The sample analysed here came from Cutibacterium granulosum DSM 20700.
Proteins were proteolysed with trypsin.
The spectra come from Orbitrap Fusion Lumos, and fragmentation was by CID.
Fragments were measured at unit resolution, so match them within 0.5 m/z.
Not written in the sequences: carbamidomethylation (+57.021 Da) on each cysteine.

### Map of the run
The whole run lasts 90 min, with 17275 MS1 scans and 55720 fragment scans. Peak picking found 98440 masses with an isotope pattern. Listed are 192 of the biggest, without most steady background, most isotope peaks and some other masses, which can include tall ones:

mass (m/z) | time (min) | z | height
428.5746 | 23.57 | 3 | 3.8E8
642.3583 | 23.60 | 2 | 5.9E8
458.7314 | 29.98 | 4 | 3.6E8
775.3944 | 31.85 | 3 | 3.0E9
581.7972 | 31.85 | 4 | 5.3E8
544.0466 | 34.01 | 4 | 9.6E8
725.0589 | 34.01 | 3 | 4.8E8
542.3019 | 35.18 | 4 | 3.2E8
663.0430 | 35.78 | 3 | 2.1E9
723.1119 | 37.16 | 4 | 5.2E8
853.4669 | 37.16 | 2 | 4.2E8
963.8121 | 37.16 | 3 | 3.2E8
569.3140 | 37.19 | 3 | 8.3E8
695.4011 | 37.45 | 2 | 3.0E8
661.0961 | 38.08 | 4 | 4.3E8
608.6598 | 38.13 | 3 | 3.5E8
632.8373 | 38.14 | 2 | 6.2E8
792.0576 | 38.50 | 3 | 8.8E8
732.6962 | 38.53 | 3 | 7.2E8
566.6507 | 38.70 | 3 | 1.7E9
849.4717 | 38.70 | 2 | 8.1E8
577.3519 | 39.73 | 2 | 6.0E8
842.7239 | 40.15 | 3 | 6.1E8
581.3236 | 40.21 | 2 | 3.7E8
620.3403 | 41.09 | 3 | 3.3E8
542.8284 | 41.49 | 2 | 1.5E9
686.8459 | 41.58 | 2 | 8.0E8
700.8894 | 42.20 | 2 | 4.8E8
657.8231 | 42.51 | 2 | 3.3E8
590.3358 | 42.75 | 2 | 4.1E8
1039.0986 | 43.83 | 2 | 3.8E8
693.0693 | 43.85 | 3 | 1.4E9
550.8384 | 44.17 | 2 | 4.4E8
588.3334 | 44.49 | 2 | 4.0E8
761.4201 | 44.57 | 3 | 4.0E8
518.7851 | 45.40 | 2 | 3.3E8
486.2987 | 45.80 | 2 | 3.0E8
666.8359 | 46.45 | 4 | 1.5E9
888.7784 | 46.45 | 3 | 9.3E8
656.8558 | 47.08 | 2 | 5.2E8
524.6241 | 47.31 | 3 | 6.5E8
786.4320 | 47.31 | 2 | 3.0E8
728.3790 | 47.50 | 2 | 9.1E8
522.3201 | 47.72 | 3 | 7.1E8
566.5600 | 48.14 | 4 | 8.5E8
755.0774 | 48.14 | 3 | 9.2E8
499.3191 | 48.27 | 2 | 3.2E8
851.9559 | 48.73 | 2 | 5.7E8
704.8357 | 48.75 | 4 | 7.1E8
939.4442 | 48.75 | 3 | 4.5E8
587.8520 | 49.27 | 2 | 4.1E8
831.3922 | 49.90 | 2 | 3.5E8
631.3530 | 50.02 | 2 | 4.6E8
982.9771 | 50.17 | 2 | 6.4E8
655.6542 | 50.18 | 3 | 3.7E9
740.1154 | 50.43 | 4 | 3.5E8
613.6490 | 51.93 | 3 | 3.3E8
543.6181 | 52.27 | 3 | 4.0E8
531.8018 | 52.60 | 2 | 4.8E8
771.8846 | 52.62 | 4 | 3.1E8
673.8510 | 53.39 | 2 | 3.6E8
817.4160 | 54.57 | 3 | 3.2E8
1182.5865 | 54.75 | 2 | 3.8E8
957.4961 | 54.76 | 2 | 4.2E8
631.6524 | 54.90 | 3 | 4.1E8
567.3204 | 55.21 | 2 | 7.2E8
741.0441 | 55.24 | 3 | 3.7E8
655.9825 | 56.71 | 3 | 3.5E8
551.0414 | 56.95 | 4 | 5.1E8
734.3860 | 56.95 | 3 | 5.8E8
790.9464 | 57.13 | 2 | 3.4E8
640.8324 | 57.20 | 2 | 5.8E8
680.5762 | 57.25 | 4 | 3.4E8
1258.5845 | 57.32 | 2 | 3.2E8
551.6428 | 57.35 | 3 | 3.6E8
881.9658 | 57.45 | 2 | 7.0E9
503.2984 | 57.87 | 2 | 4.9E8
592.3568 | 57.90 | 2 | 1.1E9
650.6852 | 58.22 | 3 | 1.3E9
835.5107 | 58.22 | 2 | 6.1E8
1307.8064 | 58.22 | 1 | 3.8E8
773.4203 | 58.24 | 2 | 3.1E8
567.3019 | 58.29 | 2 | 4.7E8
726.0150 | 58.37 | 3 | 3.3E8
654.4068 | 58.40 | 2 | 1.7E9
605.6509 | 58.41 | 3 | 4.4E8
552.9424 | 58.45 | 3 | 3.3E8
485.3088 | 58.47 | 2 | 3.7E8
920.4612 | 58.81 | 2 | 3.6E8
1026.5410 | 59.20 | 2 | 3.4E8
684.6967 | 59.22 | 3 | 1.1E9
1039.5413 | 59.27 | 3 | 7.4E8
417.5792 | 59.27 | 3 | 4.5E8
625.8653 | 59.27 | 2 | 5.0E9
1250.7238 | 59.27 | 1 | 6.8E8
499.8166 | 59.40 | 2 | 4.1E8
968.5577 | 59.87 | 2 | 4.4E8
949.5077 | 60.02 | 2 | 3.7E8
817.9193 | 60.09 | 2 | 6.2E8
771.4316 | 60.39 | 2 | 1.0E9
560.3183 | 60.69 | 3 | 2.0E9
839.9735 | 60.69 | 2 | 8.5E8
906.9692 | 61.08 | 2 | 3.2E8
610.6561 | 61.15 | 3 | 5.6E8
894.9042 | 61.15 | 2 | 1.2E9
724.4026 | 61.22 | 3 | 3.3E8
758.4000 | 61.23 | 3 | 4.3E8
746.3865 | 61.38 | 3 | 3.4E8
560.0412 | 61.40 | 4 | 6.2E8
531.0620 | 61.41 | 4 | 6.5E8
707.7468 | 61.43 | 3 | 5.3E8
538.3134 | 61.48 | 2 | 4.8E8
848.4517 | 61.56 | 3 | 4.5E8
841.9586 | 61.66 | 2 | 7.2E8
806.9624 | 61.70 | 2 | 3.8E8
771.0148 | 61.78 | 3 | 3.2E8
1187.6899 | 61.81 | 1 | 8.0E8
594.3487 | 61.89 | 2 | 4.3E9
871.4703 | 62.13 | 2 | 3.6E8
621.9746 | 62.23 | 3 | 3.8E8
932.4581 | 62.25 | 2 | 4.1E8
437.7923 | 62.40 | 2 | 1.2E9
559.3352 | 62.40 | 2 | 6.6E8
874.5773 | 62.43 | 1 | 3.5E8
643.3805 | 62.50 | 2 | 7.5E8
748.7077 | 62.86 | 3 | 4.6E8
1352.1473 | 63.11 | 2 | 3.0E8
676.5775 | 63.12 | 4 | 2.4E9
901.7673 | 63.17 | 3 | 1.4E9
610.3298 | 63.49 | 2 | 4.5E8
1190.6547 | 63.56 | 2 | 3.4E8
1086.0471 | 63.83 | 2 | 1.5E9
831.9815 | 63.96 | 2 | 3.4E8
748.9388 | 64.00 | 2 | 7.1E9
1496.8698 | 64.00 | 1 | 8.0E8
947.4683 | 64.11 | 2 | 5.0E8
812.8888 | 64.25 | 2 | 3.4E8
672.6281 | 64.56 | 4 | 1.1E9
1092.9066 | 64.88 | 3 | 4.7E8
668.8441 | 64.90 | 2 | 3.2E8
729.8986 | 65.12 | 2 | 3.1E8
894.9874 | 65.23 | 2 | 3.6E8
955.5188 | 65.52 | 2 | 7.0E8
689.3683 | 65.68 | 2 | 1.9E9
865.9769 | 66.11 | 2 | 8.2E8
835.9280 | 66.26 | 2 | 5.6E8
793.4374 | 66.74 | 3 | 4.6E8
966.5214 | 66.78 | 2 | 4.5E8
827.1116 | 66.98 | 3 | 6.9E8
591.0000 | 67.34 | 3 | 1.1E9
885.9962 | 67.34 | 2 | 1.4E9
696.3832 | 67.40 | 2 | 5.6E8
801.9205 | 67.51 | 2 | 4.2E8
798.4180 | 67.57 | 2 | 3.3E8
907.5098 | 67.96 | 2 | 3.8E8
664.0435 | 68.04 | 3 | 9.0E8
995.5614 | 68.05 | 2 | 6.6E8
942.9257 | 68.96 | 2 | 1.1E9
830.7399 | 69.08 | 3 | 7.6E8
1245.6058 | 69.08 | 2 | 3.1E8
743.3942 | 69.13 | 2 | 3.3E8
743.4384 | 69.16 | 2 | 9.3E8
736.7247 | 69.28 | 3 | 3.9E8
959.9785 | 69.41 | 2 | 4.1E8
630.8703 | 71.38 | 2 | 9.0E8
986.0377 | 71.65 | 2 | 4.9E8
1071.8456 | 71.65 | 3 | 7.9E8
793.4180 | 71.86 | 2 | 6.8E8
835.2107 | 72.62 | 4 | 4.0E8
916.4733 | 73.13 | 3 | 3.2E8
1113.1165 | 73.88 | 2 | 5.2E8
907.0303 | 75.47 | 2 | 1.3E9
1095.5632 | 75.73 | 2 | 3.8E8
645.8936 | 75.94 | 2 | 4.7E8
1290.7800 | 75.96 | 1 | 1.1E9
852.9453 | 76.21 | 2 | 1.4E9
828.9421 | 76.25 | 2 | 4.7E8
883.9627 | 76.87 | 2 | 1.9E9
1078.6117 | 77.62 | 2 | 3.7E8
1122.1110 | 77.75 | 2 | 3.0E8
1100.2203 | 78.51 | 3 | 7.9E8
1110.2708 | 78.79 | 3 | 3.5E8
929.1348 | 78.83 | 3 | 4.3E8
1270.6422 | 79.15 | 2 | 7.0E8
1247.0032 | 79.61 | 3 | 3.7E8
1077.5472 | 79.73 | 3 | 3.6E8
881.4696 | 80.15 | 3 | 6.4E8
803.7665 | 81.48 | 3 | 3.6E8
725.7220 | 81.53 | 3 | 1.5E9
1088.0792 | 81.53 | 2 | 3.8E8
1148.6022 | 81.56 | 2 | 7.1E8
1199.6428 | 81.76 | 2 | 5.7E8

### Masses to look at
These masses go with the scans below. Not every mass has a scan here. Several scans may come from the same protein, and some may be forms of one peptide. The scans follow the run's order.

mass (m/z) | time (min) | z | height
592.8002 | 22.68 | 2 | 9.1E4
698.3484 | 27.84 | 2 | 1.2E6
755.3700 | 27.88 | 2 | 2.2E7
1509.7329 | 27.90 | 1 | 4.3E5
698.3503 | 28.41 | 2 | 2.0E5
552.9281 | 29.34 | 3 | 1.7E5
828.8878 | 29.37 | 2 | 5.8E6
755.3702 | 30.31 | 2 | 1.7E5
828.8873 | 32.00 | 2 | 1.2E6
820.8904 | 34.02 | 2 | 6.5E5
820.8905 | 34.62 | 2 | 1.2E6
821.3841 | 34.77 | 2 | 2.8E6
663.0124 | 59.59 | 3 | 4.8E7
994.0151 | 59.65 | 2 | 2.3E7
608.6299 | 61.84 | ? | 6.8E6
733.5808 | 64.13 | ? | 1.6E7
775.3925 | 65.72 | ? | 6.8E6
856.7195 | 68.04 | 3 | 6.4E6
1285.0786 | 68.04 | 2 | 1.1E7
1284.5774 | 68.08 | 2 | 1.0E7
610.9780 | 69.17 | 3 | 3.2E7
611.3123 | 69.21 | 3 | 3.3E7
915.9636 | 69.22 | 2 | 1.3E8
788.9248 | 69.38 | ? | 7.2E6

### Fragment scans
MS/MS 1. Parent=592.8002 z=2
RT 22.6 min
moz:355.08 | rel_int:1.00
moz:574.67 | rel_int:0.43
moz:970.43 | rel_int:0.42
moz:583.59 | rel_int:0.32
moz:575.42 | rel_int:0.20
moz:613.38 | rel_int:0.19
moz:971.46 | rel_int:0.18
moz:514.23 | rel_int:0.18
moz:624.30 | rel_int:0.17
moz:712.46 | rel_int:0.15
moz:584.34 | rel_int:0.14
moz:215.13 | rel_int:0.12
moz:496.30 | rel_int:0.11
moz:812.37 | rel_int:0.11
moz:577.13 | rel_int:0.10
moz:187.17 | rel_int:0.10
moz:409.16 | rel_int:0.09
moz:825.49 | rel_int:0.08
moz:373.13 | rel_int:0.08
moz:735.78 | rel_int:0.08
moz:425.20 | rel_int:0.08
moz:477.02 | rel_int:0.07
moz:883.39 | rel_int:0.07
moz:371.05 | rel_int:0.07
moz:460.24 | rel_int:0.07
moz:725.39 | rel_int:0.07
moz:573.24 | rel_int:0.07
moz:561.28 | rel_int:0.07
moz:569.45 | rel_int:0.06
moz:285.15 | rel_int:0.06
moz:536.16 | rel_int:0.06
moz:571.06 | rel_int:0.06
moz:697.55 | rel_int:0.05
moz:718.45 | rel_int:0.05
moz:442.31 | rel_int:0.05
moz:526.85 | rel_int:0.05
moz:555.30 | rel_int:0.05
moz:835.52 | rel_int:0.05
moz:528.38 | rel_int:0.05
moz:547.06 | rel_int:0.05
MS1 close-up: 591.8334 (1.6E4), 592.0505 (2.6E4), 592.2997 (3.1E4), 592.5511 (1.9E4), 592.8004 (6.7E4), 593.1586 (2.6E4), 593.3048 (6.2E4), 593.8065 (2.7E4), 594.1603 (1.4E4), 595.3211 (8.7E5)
Peptide call: TLSASTGASYAR - 99%
From: 3-oxoacyl-[acyl-carrier-protein] synthase 3 (H641_00814, U1FFC8)
Peak annotations:
y3 +YAR	409.16
y4 +S	496.30
y6 +GA	624.30
y7 +T	725.39
y8 +S	812.37
y9 +A	883.39
y10 +S	970.43
b2 +TL	215.13
b4 +SA	373.13
b5 +S	460.24
b6 +T	561.28
b3-NH3	285.15
b4-H2O	355.08
a2	187.17
prec-H2O++	583.59
y10 13C	971.46

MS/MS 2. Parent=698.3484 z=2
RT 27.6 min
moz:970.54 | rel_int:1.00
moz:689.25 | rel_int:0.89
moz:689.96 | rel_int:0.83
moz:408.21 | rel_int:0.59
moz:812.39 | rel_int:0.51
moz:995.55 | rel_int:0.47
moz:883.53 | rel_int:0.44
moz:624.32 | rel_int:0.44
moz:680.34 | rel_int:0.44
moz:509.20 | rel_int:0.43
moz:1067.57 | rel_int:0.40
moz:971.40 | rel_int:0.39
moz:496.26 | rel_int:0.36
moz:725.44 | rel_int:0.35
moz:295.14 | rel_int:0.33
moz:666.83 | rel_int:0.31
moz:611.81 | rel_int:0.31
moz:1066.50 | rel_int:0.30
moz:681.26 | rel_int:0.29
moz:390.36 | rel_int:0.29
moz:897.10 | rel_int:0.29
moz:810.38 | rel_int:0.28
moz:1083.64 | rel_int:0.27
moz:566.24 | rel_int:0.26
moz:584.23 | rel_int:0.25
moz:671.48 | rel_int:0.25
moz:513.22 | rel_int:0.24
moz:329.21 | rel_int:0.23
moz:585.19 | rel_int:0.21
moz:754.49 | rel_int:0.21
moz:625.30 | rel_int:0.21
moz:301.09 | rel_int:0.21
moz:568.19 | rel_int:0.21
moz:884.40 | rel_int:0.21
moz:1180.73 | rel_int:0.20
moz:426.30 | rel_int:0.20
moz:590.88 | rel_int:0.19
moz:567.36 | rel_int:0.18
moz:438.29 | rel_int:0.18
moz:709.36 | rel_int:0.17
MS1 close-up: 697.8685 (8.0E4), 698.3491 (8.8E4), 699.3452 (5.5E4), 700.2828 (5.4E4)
Relative to scan 1, this peptide measures about 211.10 Da heavier. Shared peaks include that scan's y4, y6, y7, y8, y9 and y10. Shifted by that mass: that scan's b2 to 426.30 (b4 here), b4 to 584.23 (b6 here), b5 to 671.48 (b7 here).
Peptide call: NPTLSASTGASYAR - 99%
From: 3-oxoacyl-[acyl-carrier-protein] synthase 3 (H641_00814, U1FFC8)
Peak annotations:
y4	496.26
y6 +GA	624.32
y7 +T	725.44
y8 +S	812.39
y9 +A	883.53
y10 +S	970.54
y11 +L	1083.64
b4	426.30
b5 +S	513.22
b6 +A	584.23
b7 +S	671.48
b3-H2O	295.14
b4-H2O	408.21
b6-H2O	566.24
b8-H2O	754.49
y5 or b6-NH3	567.36
prec-H2O++	689.25
y6 13C	625.30
y9 13C	884.40
y10 13C	971.40

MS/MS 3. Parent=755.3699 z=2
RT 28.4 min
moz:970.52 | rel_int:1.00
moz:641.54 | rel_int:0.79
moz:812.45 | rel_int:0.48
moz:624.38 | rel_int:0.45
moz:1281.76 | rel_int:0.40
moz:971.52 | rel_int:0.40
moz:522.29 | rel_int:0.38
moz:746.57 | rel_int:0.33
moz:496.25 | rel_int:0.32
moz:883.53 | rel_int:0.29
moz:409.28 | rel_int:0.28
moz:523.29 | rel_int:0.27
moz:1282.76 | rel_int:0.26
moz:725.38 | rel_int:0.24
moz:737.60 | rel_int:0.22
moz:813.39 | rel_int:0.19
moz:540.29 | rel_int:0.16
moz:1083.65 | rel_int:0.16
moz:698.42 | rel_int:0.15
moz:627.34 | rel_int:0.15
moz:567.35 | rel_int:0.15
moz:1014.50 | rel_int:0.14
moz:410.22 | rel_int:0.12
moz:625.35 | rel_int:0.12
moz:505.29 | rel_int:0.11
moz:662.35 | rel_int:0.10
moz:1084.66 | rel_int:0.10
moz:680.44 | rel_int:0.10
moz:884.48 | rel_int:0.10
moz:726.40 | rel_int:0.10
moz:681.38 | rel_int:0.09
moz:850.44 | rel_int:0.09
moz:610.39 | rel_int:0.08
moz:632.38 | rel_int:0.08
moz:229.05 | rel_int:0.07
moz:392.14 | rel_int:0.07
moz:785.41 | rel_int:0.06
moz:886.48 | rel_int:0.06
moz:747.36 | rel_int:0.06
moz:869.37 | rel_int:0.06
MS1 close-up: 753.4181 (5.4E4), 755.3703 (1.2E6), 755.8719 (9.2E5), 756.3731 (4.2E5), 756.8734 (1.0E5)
Compared with scan 2, the neutral mass is about 114.04 Da heavier. The peaks in common include scan 2's y4, y6, y7, y8, y9, y10 and y11. Moved by the same mass: scan 2's b4 to 540.29 (b5 here), b5 to 627.34 (b6 here), b6 to 698.42 (b7 here), b7 to 785.41 (b8 here).
Peptide call: NNPTLSASTGASYAR - 99%
From: 3-oxoacyl-[acyl-carrier-protein] synthase 3 (H641_00814, U1FFC8)
Peak annotations:
y4	496.25
y5 +A	567.35
y6 +G	624.38
y7 +T	725.38
y8 +S	812.45
y9 +A	883.53
y10 +S	970.52
y11 +L	1083.65
y13 +PT	1281.76
y13++	641.54
b5	540.29
b6 +S	627.34
b7 +A	698.42
b8 +S	785.41
b9 +T	886.48
b11 +GA	1014.50
y3-NH3	392.14
y13-H2O++	632.38
b5-H2O	522.29
b6-NH3	610.39
b7-H2O	680.44
b9-NH3	869.37
y3 or b4-H2O	409.28
prec-H2O++	746.57
y6 13C	625.35
y7 13C	726.40
y8 13C	813.39
y9 13C	884.48
y10 13C	971.52
y11 13C	1084.66
y13 13C	1282.76

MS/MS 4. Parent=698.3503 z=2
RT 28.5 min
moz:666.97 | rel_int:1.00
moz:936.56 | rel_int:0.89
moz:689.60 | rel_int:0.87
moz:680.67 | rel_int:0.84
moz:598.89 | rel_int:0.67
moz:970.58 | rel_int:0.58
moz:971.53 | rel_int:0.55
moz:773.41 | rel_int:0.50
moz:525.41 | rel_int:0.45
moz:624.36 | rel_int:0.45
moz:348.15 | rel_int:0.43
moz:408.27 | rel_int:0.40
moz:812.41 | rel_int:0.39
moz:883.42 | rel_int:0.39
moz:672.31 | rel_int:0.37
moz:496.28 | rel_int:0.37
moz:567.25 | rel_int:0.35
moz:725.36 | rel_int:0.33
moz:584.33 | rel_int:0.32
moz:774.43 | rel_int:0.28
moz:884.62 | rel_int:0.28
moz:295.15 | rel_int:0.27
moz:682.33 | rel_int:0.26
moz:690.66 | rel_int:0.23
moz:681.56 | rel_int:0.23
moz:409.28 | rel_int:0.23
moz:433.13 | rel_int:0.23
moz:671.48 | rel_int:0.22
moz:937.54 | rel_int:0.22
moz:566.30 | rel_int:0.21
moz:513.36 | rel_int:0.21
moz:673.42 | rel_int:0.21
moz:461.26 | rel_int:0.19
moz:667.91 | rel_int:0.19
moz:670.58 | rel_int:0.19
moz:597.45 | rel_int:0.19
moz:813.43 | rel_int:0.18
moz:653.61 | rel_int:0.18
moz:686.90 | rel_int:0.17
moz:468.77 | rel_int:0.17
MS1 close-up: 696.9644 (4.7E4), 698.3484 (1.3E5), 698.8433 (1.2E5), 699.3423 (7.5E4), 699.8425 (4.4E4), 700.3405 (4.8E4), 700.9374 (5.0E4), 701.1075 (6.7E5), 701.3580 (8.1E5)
The same precursor as scan 2. Shared peaks include scan 2's b6, b7, y4, y6, y7, y8, y9 and y10.
Peptide call: NPTLSASTGASYAR - 99%
From: 3-oxoacyl-[acyl-carrier-protein] synthase 3 (H641_00814, U1FFC8)
Peak annotations:
y4	496.28
y6 +GA	624.36
y7 +T	725.36
y8 +S	812.41
y9 +A	883.42
y10 +S	970.58
b5	513.36
b6 +A	584.33
b7 +S	671.48
b3-H2O	295.15
b4-H2O	408.27
b6-H2O	566.30
y5 or b6-NH3	567.25
prec-H2O++	689.60
y8 13C	813.43
y9 13C	884.62

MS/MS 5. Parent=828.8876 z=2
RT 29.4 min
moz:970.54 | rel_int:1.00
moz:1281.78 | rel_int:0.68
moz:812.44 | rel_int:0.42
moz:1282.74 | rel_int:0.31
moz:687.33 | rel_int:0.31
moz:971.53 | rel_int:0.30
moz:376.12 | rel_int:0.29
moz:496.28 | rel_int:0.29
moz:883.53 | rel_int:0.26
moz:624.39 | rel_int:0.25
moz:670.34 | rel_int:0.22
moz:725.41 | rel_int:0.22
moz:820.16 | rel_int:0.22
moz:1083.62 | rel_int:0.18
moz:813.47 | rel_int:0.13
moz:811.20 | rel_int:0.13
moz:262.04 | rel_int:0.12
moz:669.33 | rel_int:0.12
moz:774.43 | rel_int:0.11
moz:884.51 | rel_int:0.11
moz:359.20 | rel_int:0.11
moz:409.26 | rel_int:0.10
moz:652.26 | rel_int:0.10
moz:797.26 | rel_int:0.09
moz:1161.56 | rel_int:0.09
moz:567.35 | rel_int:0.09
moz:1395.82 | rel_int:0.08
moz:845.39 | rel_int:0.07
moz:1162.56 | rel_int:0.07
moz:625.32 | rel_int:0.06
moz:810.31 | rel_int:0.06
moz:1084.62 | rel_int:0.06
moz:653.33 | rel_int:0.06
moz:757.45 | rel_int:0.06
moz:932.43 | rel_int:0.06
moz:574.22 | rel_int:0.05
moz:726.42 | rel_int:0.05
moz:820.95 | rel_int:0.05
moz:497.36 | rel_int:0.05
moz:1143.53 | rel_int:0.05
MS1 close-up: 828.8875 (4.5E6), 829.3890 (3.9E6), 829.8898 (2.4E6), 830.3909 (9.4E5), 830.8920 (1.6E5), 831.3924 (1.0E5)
Against scan 3, this peptide measures about 147.04 Da heavier. Shared peaks include scan 3's y5, y6, y7, y8, y9, y10, y11 and y13. Moved by the same mass: scan 3's b5 to 687.33 (b6 here), b6 to 774.43 (b7 here), b7 to 845.39 (b8 here), b8 to 932.43 (b9 here), b11 to 1161.56 (b12 here).
Peptide call: M[Oxidation]NNPTLSASTGASYAR - 99%
From: 3-oxoacyl-[acyl-carrier-protein] synthase 3 (H641_00814, U1FFC8)
Peak annotations:
y3 +YAR	409.26
y4 +S	496.28
y5 +A	567.35
y6 +G	624.39
y7 +T	725.41
y8 +S	812.44
y9 +A	883.53
y10 +S	970.54
y11 +L	1083.62
y13 +PT	1281.78
y14 +N	1395.82
b2 +M[Oxidation]N	262.04
b3 +N	376.12
b5 +PT	574.22
b6 +L	687.33
b7 +S	774.43
b8 +A	845.39
b9 +S	932.43
b12 +TGA	1161.56
b3-NH3	359.20
b6-H2O	669.33
b6-NH3	670.34
b7-NH3	757.45
b12-H2O	1143.53
prec-H2O++	820.16
y4 13C	497.36
y6 13C	625.32
y7 13C	726.42
y8 13C	813.47
y9 13C	884.51
y10 13C	971.53
y11 13C	1084.62
b12 13C	1162.56
y13 13C	1282.74

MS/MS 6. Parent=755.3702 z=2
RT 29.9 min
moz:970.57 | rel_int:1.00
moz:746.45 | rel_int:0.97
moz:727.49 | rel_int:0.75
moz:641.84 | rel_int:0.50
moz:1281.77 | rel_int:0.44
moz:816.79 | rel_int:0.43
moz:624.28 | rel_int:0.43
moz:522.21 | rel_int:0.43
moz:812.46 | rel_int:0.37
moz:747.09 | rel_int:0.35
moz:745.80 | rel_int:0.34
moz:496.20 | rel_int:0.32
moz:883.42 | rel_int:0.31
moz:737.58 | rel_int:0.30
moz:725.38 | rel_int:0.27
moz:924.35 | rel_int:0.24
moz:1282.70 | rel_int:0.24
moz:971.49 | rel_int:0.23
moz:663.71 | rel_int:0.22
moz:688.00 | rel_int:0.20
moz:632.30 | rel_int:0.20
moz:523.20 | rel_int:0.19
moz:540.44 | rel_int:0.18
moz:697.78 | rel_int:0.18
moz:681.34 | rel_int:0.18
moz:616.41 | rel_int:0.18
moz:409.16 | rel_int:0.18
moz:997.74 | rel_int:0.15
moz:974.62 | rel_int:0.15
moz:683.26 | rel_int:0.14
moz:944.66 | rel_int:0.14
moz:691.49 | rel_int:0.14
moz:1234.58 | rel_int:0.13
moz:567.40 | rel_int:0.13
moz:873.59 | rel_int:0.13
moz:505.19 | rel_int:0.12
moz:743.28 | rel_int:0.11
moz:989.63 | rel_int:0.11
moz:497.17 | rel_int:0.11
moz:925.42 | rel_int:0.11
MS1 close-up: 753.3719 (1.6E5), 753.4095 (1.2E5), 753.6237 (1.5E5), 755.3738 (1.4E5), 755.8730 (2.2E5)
The same precursor as scan 3. Recurring here: that scan's y4, y5, y6, y7, y8, y9, y10 and y13.
Peptide call: NNPTLSASTGASYAR - 99%
From: 3-oxoacyl-[acyl-carrier-protein] synthase 3 (H641_00814, U1FFC8)
Peak annotations:
y4	496.20
y5 +A	567.40
y6 +G	624.28
y7 +T	725.38
y8 +S	812.46
y9 +A	883.42
y10 +S	970.57
y13 +PTL	1281.77
b5	540.44
b5-H2O	522.21
b7-NH3	681.34
y3 or b4-H2O	409.16
prec-H2O++	746.45
y4 13C	497.17
y10 13C	971.49
y13 13C	1282.70

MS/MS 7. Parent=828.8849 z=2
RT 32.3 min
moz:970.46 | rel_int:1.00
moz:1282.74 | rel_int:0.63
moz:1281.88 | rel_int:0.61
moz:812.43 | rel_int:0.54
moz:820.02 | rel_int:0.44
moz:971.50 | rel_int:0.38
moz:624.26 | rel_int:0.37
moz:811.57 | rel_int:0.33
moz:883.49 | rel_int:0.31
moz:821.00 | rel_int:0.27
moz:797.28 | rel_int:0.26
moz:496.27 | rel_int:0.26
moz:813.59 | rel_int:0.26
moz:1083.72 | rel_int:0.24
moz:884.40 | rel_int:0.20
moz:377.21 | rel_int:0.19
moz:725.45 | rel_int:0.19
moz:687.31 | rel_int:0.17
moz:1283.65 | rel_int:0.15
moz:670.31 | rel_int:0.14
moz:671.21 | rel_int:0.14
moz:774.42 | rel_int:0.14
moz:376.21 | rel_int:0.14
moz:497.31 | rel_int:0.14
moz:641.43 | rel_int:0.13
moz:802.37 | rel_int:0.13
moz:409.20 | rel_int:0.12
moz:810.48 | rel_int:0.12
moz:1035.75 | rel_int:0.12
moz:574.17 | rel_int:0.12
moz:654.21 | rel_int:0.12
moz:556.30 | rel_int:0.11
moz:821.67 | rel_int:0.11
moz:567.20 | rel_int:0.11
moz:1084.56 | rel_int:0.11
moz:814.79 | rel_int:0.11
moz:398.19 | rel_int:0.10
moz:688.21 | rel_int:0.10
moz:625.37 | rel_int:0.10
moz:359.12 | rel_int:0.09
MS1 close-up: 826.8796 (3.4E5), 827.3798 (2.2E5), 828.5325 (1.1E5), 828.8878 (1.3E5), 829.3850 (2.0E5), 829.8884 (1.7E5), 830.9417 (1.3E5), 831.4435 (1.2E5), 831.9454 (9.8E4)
The same precursor as scan 5, but 3 min later. The peaks in common include scan 5's y5, y6, y7, y8, y9, y10, y11 and y13.
Peptide call: M[Oxidation]NNPTLSASTGASYAR - 99%
From: 3-oxoacyl-[acyl-carrier-protein] synthase 3 (H641_00814, U1FFC8)
Peak annotations:
y3 +YAR	409.20
y4 +S	496.27
y5 +A	567.20
y6 +G	624.26
y7 +T	725.45
y8 +S	812.43
y9 +A	883.49
y10 +S	970.46
y11 +L	1083.72
y13 +PT	1281.88
y13++	641.43
b3 +M[Oxidation]NN	376.21
b5 +PT	574.17
b6 +L	687.31
b7 +S	774.42
b3-NH3	359.12
b5-H2O	556.30
b6-NH3	670.31
prec-H2O++	820.02
y6 13C	625.37
b6 13C	688.21
y8 13C	813.59
y9 13C	884.40
y10 13C	971.50
y11 13C	1084.56

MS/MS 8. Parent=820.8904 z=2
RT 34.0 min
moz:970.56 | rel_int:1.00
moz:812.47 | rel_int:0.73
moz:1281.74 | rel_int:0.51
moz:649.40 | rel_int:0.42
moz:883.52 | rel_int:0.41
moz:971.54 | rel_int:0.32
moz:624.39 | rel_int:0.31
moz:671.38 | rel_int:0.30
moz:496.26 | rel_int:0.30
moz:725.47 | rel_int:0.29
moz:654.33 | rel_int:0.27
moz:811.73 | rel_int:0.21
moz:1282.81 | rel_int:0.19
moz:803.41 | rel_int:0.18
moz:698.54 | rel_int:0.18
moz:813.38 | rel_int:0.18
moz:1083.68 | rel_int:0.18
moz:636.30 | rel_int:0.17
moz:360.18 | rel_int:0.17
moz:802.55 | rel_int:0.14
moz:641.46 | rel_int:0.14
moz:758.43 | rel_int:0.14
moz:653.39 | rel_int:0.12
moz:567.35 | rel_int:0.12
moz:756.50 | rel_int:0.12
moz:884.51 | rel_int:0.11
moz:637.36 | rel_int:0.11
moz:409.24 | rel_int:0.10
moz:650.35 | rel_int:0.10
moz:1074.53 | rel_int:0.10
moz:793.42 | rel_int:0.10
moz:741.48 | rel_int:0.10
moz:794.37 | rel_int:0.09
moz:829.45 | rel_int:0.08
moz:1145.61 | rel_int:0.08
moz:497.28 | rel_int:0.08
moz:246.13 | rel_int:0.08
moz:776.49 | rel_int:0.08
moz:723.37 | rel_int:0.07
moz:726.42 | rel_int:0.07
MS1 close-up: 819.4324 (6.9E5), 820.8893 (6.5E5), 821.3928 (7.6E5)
Relative to scan 7, the neutral mass is about 15.99 Da lighter. The peaks in common include that scan's y6, y7, y8, y9, y10, y11, y13 and y13++. Shifted by that mass: that scan's b3 to 360.18, b6 to 671.38, b7 to 758.43.
Peptide call: MNNPTLSASTGASYAR - 99%
From: 3-oxoacyl-[acyl-carrier-protein] synthase 3 (H641_00814, U1FFC8)
Peak annotations:
y3 +YAR	409.24
y4 +S	496.26
y5 +A	567.35
y6 +G	624.39
y7 +T	725.47
y8 +S	812.47
y9 +A	883.52
y10 +S	970.56
y11 +L	1083.68
y13 +PT	1281.74
y13++	641.46
y14++ +N	698.54
b2 +MN	246.13
b3 +N	360.18
b6 +PTL	671.38
b7 +S	758.43
b8 +A	829.45
b11 +STG	1074.53
b12 +A	1145.61
b6-H2O	653.39
b6-NH3	654.33
b7-NH3	741.48
y4 13C	497.28
y7 13C	726.42
y8 13C	813.38
y9 13C	884.51
y10 13C	971.54
y13 13C	1282.81

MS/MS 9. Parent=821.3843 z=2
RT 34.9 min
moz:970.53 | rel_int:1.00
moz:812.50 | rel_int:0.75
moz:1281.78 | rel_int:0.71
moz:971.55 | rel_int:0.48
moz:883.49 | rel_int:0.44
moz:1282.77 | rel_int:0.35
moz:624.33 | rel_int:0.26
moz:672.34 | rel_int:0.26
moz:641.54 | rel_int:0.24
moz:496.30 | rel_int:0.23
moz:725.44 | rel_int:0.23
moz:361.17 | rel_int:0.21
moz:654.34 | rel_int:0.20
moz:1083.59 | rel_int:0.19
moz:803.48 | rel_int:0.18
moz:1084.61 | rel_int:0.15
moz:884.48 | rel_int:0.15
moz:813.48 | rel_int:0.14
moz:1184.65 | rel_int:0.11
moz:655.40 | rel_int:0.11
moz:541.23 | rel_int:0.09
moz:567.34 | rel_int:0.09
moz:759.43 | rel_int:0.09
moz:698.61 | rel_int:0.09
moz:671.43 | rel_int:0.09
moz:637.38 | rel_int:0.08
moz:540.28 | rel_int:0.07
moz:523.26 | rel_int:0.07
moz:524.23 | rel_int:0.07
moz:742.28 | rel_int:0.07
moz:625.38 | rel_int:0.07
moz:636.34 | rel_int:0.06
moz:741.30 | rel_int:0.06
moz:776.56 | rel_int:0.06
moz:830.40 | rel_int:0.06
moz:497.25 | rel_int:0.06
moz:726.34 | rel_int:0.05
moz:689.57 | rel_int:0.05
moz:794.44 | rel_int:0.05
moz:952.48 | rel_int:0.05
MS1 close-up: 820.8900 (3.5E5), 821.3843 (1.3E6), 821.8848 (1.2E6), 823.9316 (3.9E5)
Compared with scan 8, this peptide measures about 0.99 Da heavier. Recurring here: scan 8's y5, y6, y7, y9, y10, y11, y13 and y13++.
Peptide call: MNN[Deamidated]PTLSASTGASYAR - 60%; or MN[Deamidated]NPTLSASTGASYAR - 35%
From: 3-oxoacyl-[acyl-carrier-protein] synthase 3 (H641_00814, U1FFC8)
Peak annotations, taking the likeliest candidate:
y4	496.30
y5 +A	567.34
y6 +G	624.33
y7 +T	725.44
y9 +AS	883.49
y10 +S	970.53
y11 +L	1083.59
y12 +T	1184.65
y13 +P	1281.78
y13++	641.54
b3 +MNN[Deamidated]	361.17
b6 +PTL	672.34
b7 +S	759.43
b8 +A	830.40
y8-H2O	794.44
y10-H2O	952.48
b5-H2O	541.23
b6-H2O	654.34
b7-H2O	741.30
b7-NH3	742.28
y4 13C	497.25
y6 13C	625.38
y7 13C	726.34
y9 13C	884.48
y10 13C	971.55
y11 13C	1084.61
y13 13C	1282.77

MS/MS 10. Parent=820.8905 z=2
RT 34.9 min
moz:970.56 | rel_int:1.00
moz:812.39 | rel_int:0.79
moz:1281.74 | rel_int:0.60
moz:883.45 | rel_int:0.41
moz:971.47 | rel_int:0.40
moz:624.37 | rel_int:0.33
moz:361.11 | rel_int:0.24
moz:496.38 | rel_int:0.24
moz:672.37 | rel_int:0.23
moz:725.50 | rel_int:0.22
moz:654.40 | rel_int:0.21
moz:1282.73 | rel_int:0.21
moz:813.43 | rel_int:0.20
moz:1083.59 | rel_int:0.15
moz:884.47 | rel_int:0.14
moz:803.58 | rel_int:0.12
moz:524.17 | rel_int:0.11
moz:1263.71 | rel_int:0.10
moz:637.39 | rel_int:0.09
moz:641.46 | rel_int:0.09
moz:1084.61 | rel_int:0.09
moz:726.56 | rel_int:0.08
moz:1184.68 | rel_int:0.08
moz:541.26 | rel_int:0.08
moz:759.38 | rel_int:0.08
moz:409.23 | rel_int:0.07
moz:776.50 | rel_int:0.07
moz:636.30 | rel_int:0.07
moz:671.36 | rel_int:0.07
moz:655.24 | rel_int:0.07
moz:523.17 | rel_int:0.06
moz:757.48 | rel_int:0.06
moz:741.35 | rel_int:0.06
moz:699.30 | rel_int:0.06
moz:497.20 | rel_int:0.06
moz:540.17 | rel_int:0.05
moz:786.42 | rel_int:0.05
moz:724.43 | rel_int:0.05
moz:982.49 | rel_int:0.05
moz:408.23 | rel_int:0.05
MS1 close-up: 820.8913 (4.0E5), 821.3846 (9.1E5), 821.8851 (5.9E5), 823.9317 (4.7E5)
Same precursor as scan 8. Recurring here: scan 8's y4, y6, y7, y9, y10, y11, y13 and y13++.
Peptide call: MNNPTLSASTGASYAR - 99%
From: 3-oxoacyl-[acyl-carrier-protein] synthase 3 (H641_00814, U1FFC8)
Peak annotations:
y3 +YAR	409.23
y4 +S	496.38
y6 +GA	624.37
y7 +T	725.50
y9 +AS	883.45
y10 +S	970.56
y11 +L	1083.59
y12 +T	1184.68
y13 +P	1281.74
y13++	641.46
b6	671.36
y13-H2O	1263.71
b5-H2O	540.17
b5-NH3	541.26
b6-NH3	654.40
b7-NH3	741.35
y4 13C	497.20
b6-NH3 13C	655.24
y7 13C	726.56
y9 13C	884.47
y10 13C	971.47
y11 13C	1084.61
y13 13C	1282.73

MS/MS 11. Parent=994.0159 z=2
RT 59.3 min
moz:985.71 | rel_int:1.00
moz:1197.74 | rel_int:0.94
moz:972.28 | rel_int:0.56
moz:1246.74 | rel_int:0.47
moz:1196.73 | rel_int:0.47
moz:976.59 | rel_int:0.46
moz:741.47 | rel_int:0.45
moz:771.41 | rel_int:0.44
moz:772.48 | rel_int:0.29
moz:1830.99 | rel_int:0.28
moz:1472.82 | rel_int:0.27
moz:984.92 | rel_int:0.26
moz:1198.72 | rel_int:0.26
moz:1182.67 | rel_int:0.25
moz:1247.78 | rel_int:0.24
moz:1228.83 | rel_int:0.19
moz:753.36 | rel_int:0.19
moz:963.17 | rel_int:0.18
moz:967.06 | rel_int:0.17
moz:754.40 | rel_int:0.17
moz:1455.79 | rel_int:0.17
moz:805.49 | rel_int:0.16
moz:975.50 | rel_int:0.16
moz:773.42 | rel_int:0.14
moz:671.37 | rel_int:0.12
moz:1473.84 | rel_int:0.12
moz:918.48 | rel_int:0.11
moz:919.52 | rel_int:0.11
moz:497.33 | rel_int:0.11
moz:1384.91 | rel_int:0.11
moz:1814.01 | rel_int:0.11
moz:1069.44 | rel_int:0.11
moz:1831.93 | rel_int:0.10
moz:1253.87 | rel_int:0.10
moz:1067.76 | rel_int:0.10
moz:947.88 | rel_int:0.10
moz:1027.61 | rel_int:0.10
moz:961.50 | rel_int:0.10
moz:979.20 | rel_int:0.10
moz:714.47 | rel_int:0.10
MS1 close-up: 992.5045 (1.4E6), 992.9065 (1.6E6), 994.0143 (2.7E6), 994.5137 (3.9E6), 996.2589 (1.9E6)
Peptide call: RWATPEQTVIAMASQAAR - 99%
From: 3-oxoacyl-[acyl-carrier-protein] synthase 3 (H641_00814, U1FFC8)
Peak annotations:
y8	805.49
y9 +I	918.48
y12 +QTV	1246.74
y14 +PE	1472.82
y17 +WAT	1830.99
b6	741.47
b10	1182.67
b11 +A	1253.87
b12 +M	1384.91
b13 +A	1455.79
y17-NH3	1814.01
b4-H2O	497.33
prec-H2O++	984.92
y12 13C	1247.78
y14 13C	1473.84
y17 13C	1831.93

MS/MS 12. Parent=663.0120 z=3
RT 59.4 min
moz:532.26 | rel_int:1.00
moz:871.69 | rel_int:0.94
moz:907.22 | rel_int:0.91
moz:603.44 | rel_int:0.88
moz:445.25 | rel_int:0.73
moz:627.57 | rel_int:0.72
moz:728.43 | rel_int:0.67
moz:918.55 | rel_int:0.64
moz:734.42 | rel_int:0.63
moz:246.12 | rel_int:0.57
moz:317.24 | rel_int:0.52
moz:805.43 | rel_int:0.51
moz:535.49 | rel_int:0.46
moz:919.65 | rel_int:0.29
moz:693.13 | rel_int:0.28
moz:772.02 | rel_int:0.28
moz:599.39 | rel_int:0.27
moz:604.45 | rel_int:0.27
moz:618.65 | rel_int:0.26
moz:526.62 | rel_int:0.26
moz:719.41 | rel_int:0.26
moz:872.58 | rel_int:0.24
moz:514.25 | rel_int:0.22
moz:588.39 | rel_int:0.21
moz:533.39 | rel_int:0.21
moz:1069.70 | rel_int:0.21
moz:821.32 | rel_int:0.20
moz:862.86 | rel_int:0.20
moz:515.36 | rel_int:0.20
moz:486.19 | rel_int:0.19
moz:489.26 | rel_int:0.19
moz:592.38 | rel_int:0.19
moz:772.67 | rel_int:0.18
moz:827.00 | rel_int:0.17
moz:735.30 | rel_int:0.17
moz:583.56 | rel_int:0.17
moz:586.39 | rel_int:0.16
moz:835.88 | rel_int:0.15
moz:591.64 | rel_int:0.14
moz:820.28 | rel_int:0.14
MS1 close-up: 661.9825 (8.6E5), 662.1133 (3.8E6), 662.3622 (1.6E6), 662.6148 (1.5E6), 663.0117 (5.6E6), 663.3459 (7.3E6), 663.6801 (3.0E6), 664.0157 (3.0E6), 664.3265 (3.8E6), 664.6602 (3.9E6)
Peptide call: RWATPEQTVIAMASQAAR - 99%
From: 3-oxoacyl-[acyl-carrier-protein] synthase 3 (H641_00814, U1FFC8)
Peak annotations:
y2 +AR	246.12
y3 +A	317.24
y4 +Q	445.25
y5 +S	532.26
y6 +A	603.44
y7 +M	734.42
y8 +A	805.43
y9 +I	918.55
b9	1069.70
b9++	535.49
b11++ +IA	627.57
b12++ +M	693.13
b13++ +A	728.43
b14++ +S	772.02
b15++ +Q	835.88
b16++ +A	871.69
b17++ +A	907.22
y5-H2O	514.25
y6-NH3	586.39
b13-H2O++	719.41
b15-H2O++	827.00
y5 13C	533.39
y6 13C	604.45
y7 13C	735.30
y9 13C	919.65

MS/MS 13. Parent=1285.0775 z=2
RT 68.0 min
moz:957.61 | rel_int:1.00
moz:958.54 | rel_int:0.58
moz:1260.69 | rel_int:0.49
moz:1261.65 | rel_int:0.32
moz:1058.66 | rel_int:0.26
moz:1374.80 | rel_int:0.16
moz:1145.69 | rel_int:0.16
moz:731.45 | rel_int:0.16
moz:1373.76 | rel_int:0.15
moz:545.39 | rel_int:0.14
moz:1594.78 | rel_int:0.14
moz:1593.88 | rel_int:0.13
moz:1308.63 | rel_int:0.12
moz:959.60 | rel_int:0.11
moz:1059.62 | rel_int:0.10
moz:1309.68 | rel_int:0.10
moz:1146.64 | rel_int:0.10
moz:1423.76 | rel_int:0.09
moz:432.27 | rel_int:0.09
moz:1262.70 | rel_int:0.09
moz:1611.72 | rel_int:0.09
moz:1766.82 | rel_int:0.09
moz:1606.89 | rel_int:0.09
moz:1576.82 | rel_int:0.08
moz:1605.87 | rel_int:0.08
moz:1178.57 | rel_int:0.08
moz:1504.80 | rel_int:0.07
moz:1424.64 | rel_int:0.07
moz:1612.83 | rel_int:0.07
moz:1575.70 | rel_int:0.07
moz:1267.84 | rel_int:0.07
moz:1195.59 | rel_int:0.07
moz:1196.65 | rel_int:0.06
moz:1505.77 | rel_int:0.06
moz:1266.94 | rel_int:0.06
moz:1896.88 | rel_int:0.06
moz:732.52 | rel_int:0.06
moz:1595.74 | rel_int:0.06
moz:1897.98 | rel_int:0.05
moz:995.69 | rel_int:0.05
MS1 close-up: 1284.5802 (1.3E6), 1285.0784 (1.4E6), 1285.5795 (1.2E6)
Peptide call: VVTNEEMCTMIDSTPEWIEQR at M+1 - 95%
From: 3-oxoacyl-[acyl-carrier-protein] synthase 3 (H641_00814, U1FFC8)
Peak annotations:
y3 +EQR	432.27
y4 +I	545.39
y5 +W	731.45
y7 +PE	957.61
y8 +T	1058.66
y9 +S	1145.69
y10 +D	1260.69
y11 +I	1373.76
y12 +M	1504.80
y13 +T	1605.87
y15 +MC	1896.88
b10	1195.59
b11 +I	1308.63
b12 +D	1423.76
b14 +ST	1611.72
b10-NH3	1178.57
b14-H2O	1593.88
y5 13C	732.52
y7 13C	958.54
y8 13C	1059.62
y9 13C	1146.64
y10 13C	1261.65
b11 13C	1309.68
b12 13C	1424.64
y12 13C	1505.77
y13 13C	1606.89
b14 13C	1612.83
y15 13C	1897.98

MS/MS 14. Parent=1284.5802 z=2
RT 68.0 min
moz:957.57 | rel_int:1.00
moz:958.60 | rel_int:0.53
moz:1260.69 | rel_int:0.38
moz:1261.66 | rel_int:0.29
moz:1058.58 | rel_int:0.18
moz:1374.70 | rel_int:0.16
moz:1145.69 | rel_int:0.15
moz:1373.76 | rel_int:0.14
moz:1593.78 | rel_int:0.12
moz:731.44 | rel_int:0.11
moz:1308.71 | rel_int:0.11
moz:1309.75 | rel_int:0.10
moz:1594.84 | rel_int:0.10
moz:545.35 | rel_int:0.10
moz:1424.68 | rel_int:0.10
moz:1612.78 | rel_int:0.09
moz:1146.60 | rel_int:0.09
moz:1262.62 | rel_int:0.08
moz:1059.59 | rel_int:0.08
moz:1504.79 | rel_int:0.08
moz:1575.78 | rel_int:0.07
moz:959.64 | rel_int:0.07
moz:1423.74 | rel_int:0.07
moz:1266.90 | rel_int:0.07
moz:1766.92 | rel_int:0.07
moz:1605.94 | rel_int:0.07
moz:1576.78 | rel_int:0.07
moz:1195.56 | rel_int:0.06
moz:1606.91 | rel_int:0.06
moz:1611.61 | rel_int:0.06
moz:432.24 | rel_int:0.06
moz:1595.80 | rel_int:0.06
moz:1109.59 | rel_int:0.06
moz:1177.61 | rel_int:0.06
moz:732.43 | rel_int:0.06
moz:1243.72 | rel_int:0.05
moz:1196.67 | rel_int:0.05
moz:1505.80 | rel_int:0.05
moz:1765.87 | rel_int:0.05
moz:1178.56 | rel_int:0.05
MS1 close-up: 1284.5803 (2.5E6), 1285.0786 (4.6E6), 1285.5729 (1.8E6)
Peptide call: VVTNEEMCTMIDSTPEWIEQR - 99%
From: 3-oxoacyl-[acyl-carrier-protein] synthase 3 (H641_00814, U1FFC8)
Peak annotations:
y3 +EQR	432.24
y4 +I	545.35
y5 +W	731.44
y7 +PE	957.57
y8 +T	1058.58
y9 +S	1145.69
y10 +D	1260.69
y11 +I	1373.76
y12 +M	1504.79
y13 +T	1605.94
y14 +C	1765.87
b10	1195.56
b11 +I	1308.71
b12 +D	1423.74
b14 +ST	1611.61
y10-NH3	1243.72
b10-H2O	1177.61
b14-H2O	1593.78
y5 13C	732.43
y7 13C	958.60
y8 13C	1059.59
y9 13C	1146.60
b10 13C	1196.67
y10 13C	1261.66
b11 13C	1309.75
y12 13C	1505.80
b14-H2O 13C	1594.84
y13 13C	1606.91

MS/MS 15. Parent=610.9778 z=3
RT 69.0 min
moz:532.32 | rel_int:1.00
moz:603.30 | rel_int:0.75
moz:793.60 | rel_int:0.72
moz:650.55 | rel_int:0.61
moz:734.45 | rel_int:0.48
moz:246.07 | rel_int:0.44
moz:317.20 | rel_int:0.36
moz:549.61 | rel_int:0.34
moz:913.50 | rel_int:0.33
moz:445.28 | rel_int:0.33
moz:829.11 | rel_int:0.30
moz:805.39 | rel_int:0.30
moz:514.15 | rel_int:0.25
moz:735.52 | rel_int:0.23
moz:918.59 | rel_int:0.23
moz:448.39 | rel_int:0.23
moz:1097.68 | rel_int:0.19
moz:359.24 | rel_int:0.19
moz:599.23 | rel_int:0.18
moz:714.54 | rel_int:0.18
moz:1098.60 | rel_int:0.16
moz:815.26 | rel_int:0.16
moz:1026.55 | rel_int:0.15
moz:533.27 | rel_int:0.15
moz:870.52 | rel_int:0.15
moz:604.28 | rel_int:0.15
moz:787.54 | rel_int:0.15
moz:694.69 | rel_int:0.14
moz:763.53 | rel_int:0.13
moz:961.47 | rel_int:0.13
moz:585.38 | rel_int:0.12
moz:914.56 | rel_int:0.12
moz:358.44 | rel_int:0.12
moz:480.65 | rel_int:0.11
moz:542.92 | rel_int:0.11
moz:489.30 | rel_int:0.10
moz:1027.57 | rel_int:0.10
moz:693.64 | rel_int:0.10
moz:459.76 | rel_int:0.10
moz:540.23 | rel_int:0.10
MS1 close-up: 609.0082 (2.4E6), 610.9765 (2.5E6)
Compared with scan 12, this peptide measures about 156.10 Da lighter. Shared peaks include scan 12's y2, y3, y4, y5, y6, y7, y8 and y9. Shifted by that mass, divided by the ion's charge: scan 12's b9 to 913.50 (b8 here), b11++ to 549.61 (b10++ here), b13++ to 650.55 (b12++ here), b16++ to 793.60 (b15++ here), b17++ to 829.11 (b16++ here).
Peptide call: WATPEQTVIAMASQAAR - 99%
From: 3-oxoacyl-[acyl-carrier-protein] synthase 3 (H641_00814, U1FFC8)
Peak annotations:
y2 +AR	246.07
y3 +A	317.20
y4 +Q	445.28
y5 +S	532.32
y6 +A	603.30
y7 +M	734.45
y8 +A	805.39
y9 +I	918.59
y9++	459.76
y15++	787.54
b3 +WAT	359.24
b8	913.50
b9 +I	1026.55
b10 +A	1097.68
b10++	549.61
b12++ +MA	650.55
b15++ +SQA	793.60
b16++ +A	829.11
b8-H2O++	448.39
b5 or y6-H2O	585.38
y5 13C	533.27
y6 13C	604.28
y7 13C	735.52
b8 13C	914.56
b9 13C	1027.57
b10 13C	1098.60

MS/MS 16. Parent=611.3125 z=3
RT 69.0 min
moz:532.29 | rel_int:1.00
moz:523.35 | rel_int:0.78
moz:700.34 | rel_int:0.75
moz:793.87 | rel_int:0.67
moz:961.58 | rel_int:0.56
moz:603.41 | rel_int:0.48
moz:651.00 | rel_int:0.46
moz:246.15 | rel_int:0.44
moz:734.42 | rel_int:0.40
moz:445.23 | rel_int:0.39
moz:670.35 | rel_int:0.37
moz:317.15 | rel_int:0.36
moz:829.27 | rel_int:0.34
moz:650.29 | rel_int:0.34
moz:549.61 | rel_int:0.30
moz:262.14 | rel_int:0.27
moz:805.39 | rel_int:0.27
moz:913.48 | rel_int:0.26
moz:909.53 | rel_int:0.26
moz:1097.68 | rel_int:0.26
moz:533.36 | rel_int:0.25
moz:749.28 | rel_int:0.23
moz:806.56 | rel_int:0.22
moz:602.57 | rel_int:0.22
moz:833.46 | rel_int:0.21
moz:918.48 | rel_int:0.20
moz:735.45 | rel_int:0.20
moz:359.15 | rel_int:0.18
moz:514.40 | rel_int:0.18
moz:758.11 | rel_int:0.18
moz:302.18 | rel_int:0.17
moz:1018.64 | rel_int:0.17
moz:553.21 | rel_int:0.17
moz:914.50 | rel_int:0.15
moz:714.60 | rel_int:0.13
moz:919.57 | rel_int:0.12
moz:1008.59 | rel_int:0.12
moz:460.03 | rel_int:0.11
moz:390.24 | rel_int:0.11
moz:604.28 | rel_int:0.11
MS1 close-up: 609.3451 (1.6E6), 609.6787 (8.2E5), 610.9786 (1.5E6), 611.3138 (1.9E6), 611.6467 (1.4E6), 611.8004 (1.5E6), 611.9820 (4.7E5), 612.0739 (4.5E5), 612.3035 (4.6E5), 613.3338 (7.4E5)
Peptide call: WATPEQTVIAMASQAAR at M+1 - 99%
From: 3-oxoacyl-[acyl-carrier-protein] synthase 3 (H641_00814, U1FFC8)
Peak annotations:
y2 +AR	246.15
y3 +A	317.15
y4 +Q	445.23
y5 +S	532.29
y6 +A	603.41
y6++	302.18
y7 +M	734.42
y8 +A	805.39
y9 +I	918.48
y9++	460.03
b3 +WAT	359.15
b8	913.48
b10 +IA	1097.68
b10++	549.61
b12++ +MA	650.29
b14++ +SQ	758.11
b15++ +A	793.87
b16++ +A	829.27
y5 13C	533.36
y6 13C	604.28
y7 13C	735.45
b8 13C	914.50
y9 13C	919.57

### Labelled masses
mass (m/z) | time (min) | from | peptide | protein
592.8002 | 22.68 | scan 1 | TLSASTGASYAR | 3-oxoacyl-[acyl-carrier-protein] synthase 3 (U1FFC8)
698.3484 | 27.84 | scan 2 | NPTLSASTGASYAR | 3-oxoacyl-[acyl-carrier-protein] synthase 3 (U1FFC8)
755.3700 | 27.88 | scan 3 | NNPTLSASTGASYAR | 3-oxoacyl-[acyl-carrier-protein] synthase 3 (U1FFC8)
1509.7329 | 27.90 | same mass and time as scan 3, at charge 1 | NNPTLSASTGASYAR | 3-oxoacyl-[acyl-carrier-protein] synthase 3 (U1FFC8)
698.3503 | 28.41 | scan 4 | NPTLSASTGASYAR | 3-oxoacyl-[acyl-carrier-protein] synthase 3 (U1FFC8)
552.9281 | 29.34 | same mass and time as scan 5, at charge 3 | M[Oxidation]NNPTLSASTGASYAR | 3-oxoacyl-[acyl-carrier-protein] synthase 3 (U1FFC8)
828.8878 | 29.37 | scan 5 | M[Oxidation]NNPTLSASTGASYAR | 3-oxoacyl-[acyl-carrier-protein] synthase 3 (U1FFC8)
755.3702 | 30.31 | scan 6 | NNPTLSASTGASYAR | 3-oxoacyl-[acyl-carrier-protein] synthase 3 (U1FFC8)
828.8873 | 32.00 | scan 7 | M[Oxidation]NNPTLSASTGASYAR | 3-oxoacyl-[acyl-carrier-protein] synthase 3 (U1FFC8)
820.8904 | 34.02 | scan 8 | MNNPTLSASTGASYAR | 3-oxoacyl-[acyl-carrier-protein] synthase 3 (U1FFC8)
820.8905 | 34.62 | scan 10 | MNNPTLSASTGASYAR | 3-oxoacyl-[acyl-carrier-protein] synthase 3 (U1FFC8)
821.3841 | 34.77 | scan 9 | MNN[Deamidated]PTLSASTGASYAR (site uncertain) | 3-oxoacyl-[acyl-carrier-protein] synthase 3 (U1FFC8)
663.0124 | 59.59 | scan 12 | RWATPEQTVIAMASQAAR | 3-oxoacyl-[acyl-carrier-protein] synthase 3 (U1FFC8)
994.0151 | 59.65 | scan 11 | RWATPEQTVIAMASQAAR | 3-oxoacyl-[acyl-carrier-protein] synthase 3 (U1FFC8)
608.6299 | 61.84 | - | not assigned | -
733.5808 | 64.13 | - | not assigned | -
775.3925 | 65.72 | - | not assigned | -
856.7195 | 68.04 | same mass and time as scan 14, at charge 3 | VVTNEEMCTMIDSTPEWIEQR | 3-oxoacyl-[acyl-carrier-protein] synthase 3 (U1FFC8)
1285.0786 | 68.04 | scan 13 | VVTNEEMCTMIDSTPEWIEQR at M+1 | 3-oxoacyl-[acyl-carrier-protein] synthase 3 (U1FFC8)
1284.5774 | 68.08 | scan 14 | VVTNEEMCTMIDSTPEWIEQR | 3-oxoacyl-[acyl-carrier-protein] synthase 3 (U1FFC8)
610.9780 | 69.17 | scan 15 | WATPEQTVIAMASQAAR | 3-oxoacyl-[acyl-carrier-protein] synthase 3 (U1FFC8)
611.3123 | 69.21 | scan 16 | WATPEQTVIAMASQAAR at M+1 | 3-oxoacyl-[acyl-carrier-protein] synthase 3 (U1FFC8)
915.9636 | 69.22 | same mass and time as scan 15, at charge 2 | WATPEQTVIAMASQAAR | 3-oxoacyl-[acyl-carrier-protein] synthase 3 (U1FFC8)
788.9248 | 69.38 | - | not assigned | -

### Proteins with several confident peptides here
- Scans 1, 2, 3, 4, 5, 6, 7, 8, 9, 10, 11, 12, 13, 14, 15 and 16: 7 peptides of 3-oxoacyl-[acyl-carrier-protein] synthase 3 (H641_00814, U1FFC8). These scans cover residues 1-16, 28-48 and 55-72 of its 334 residues.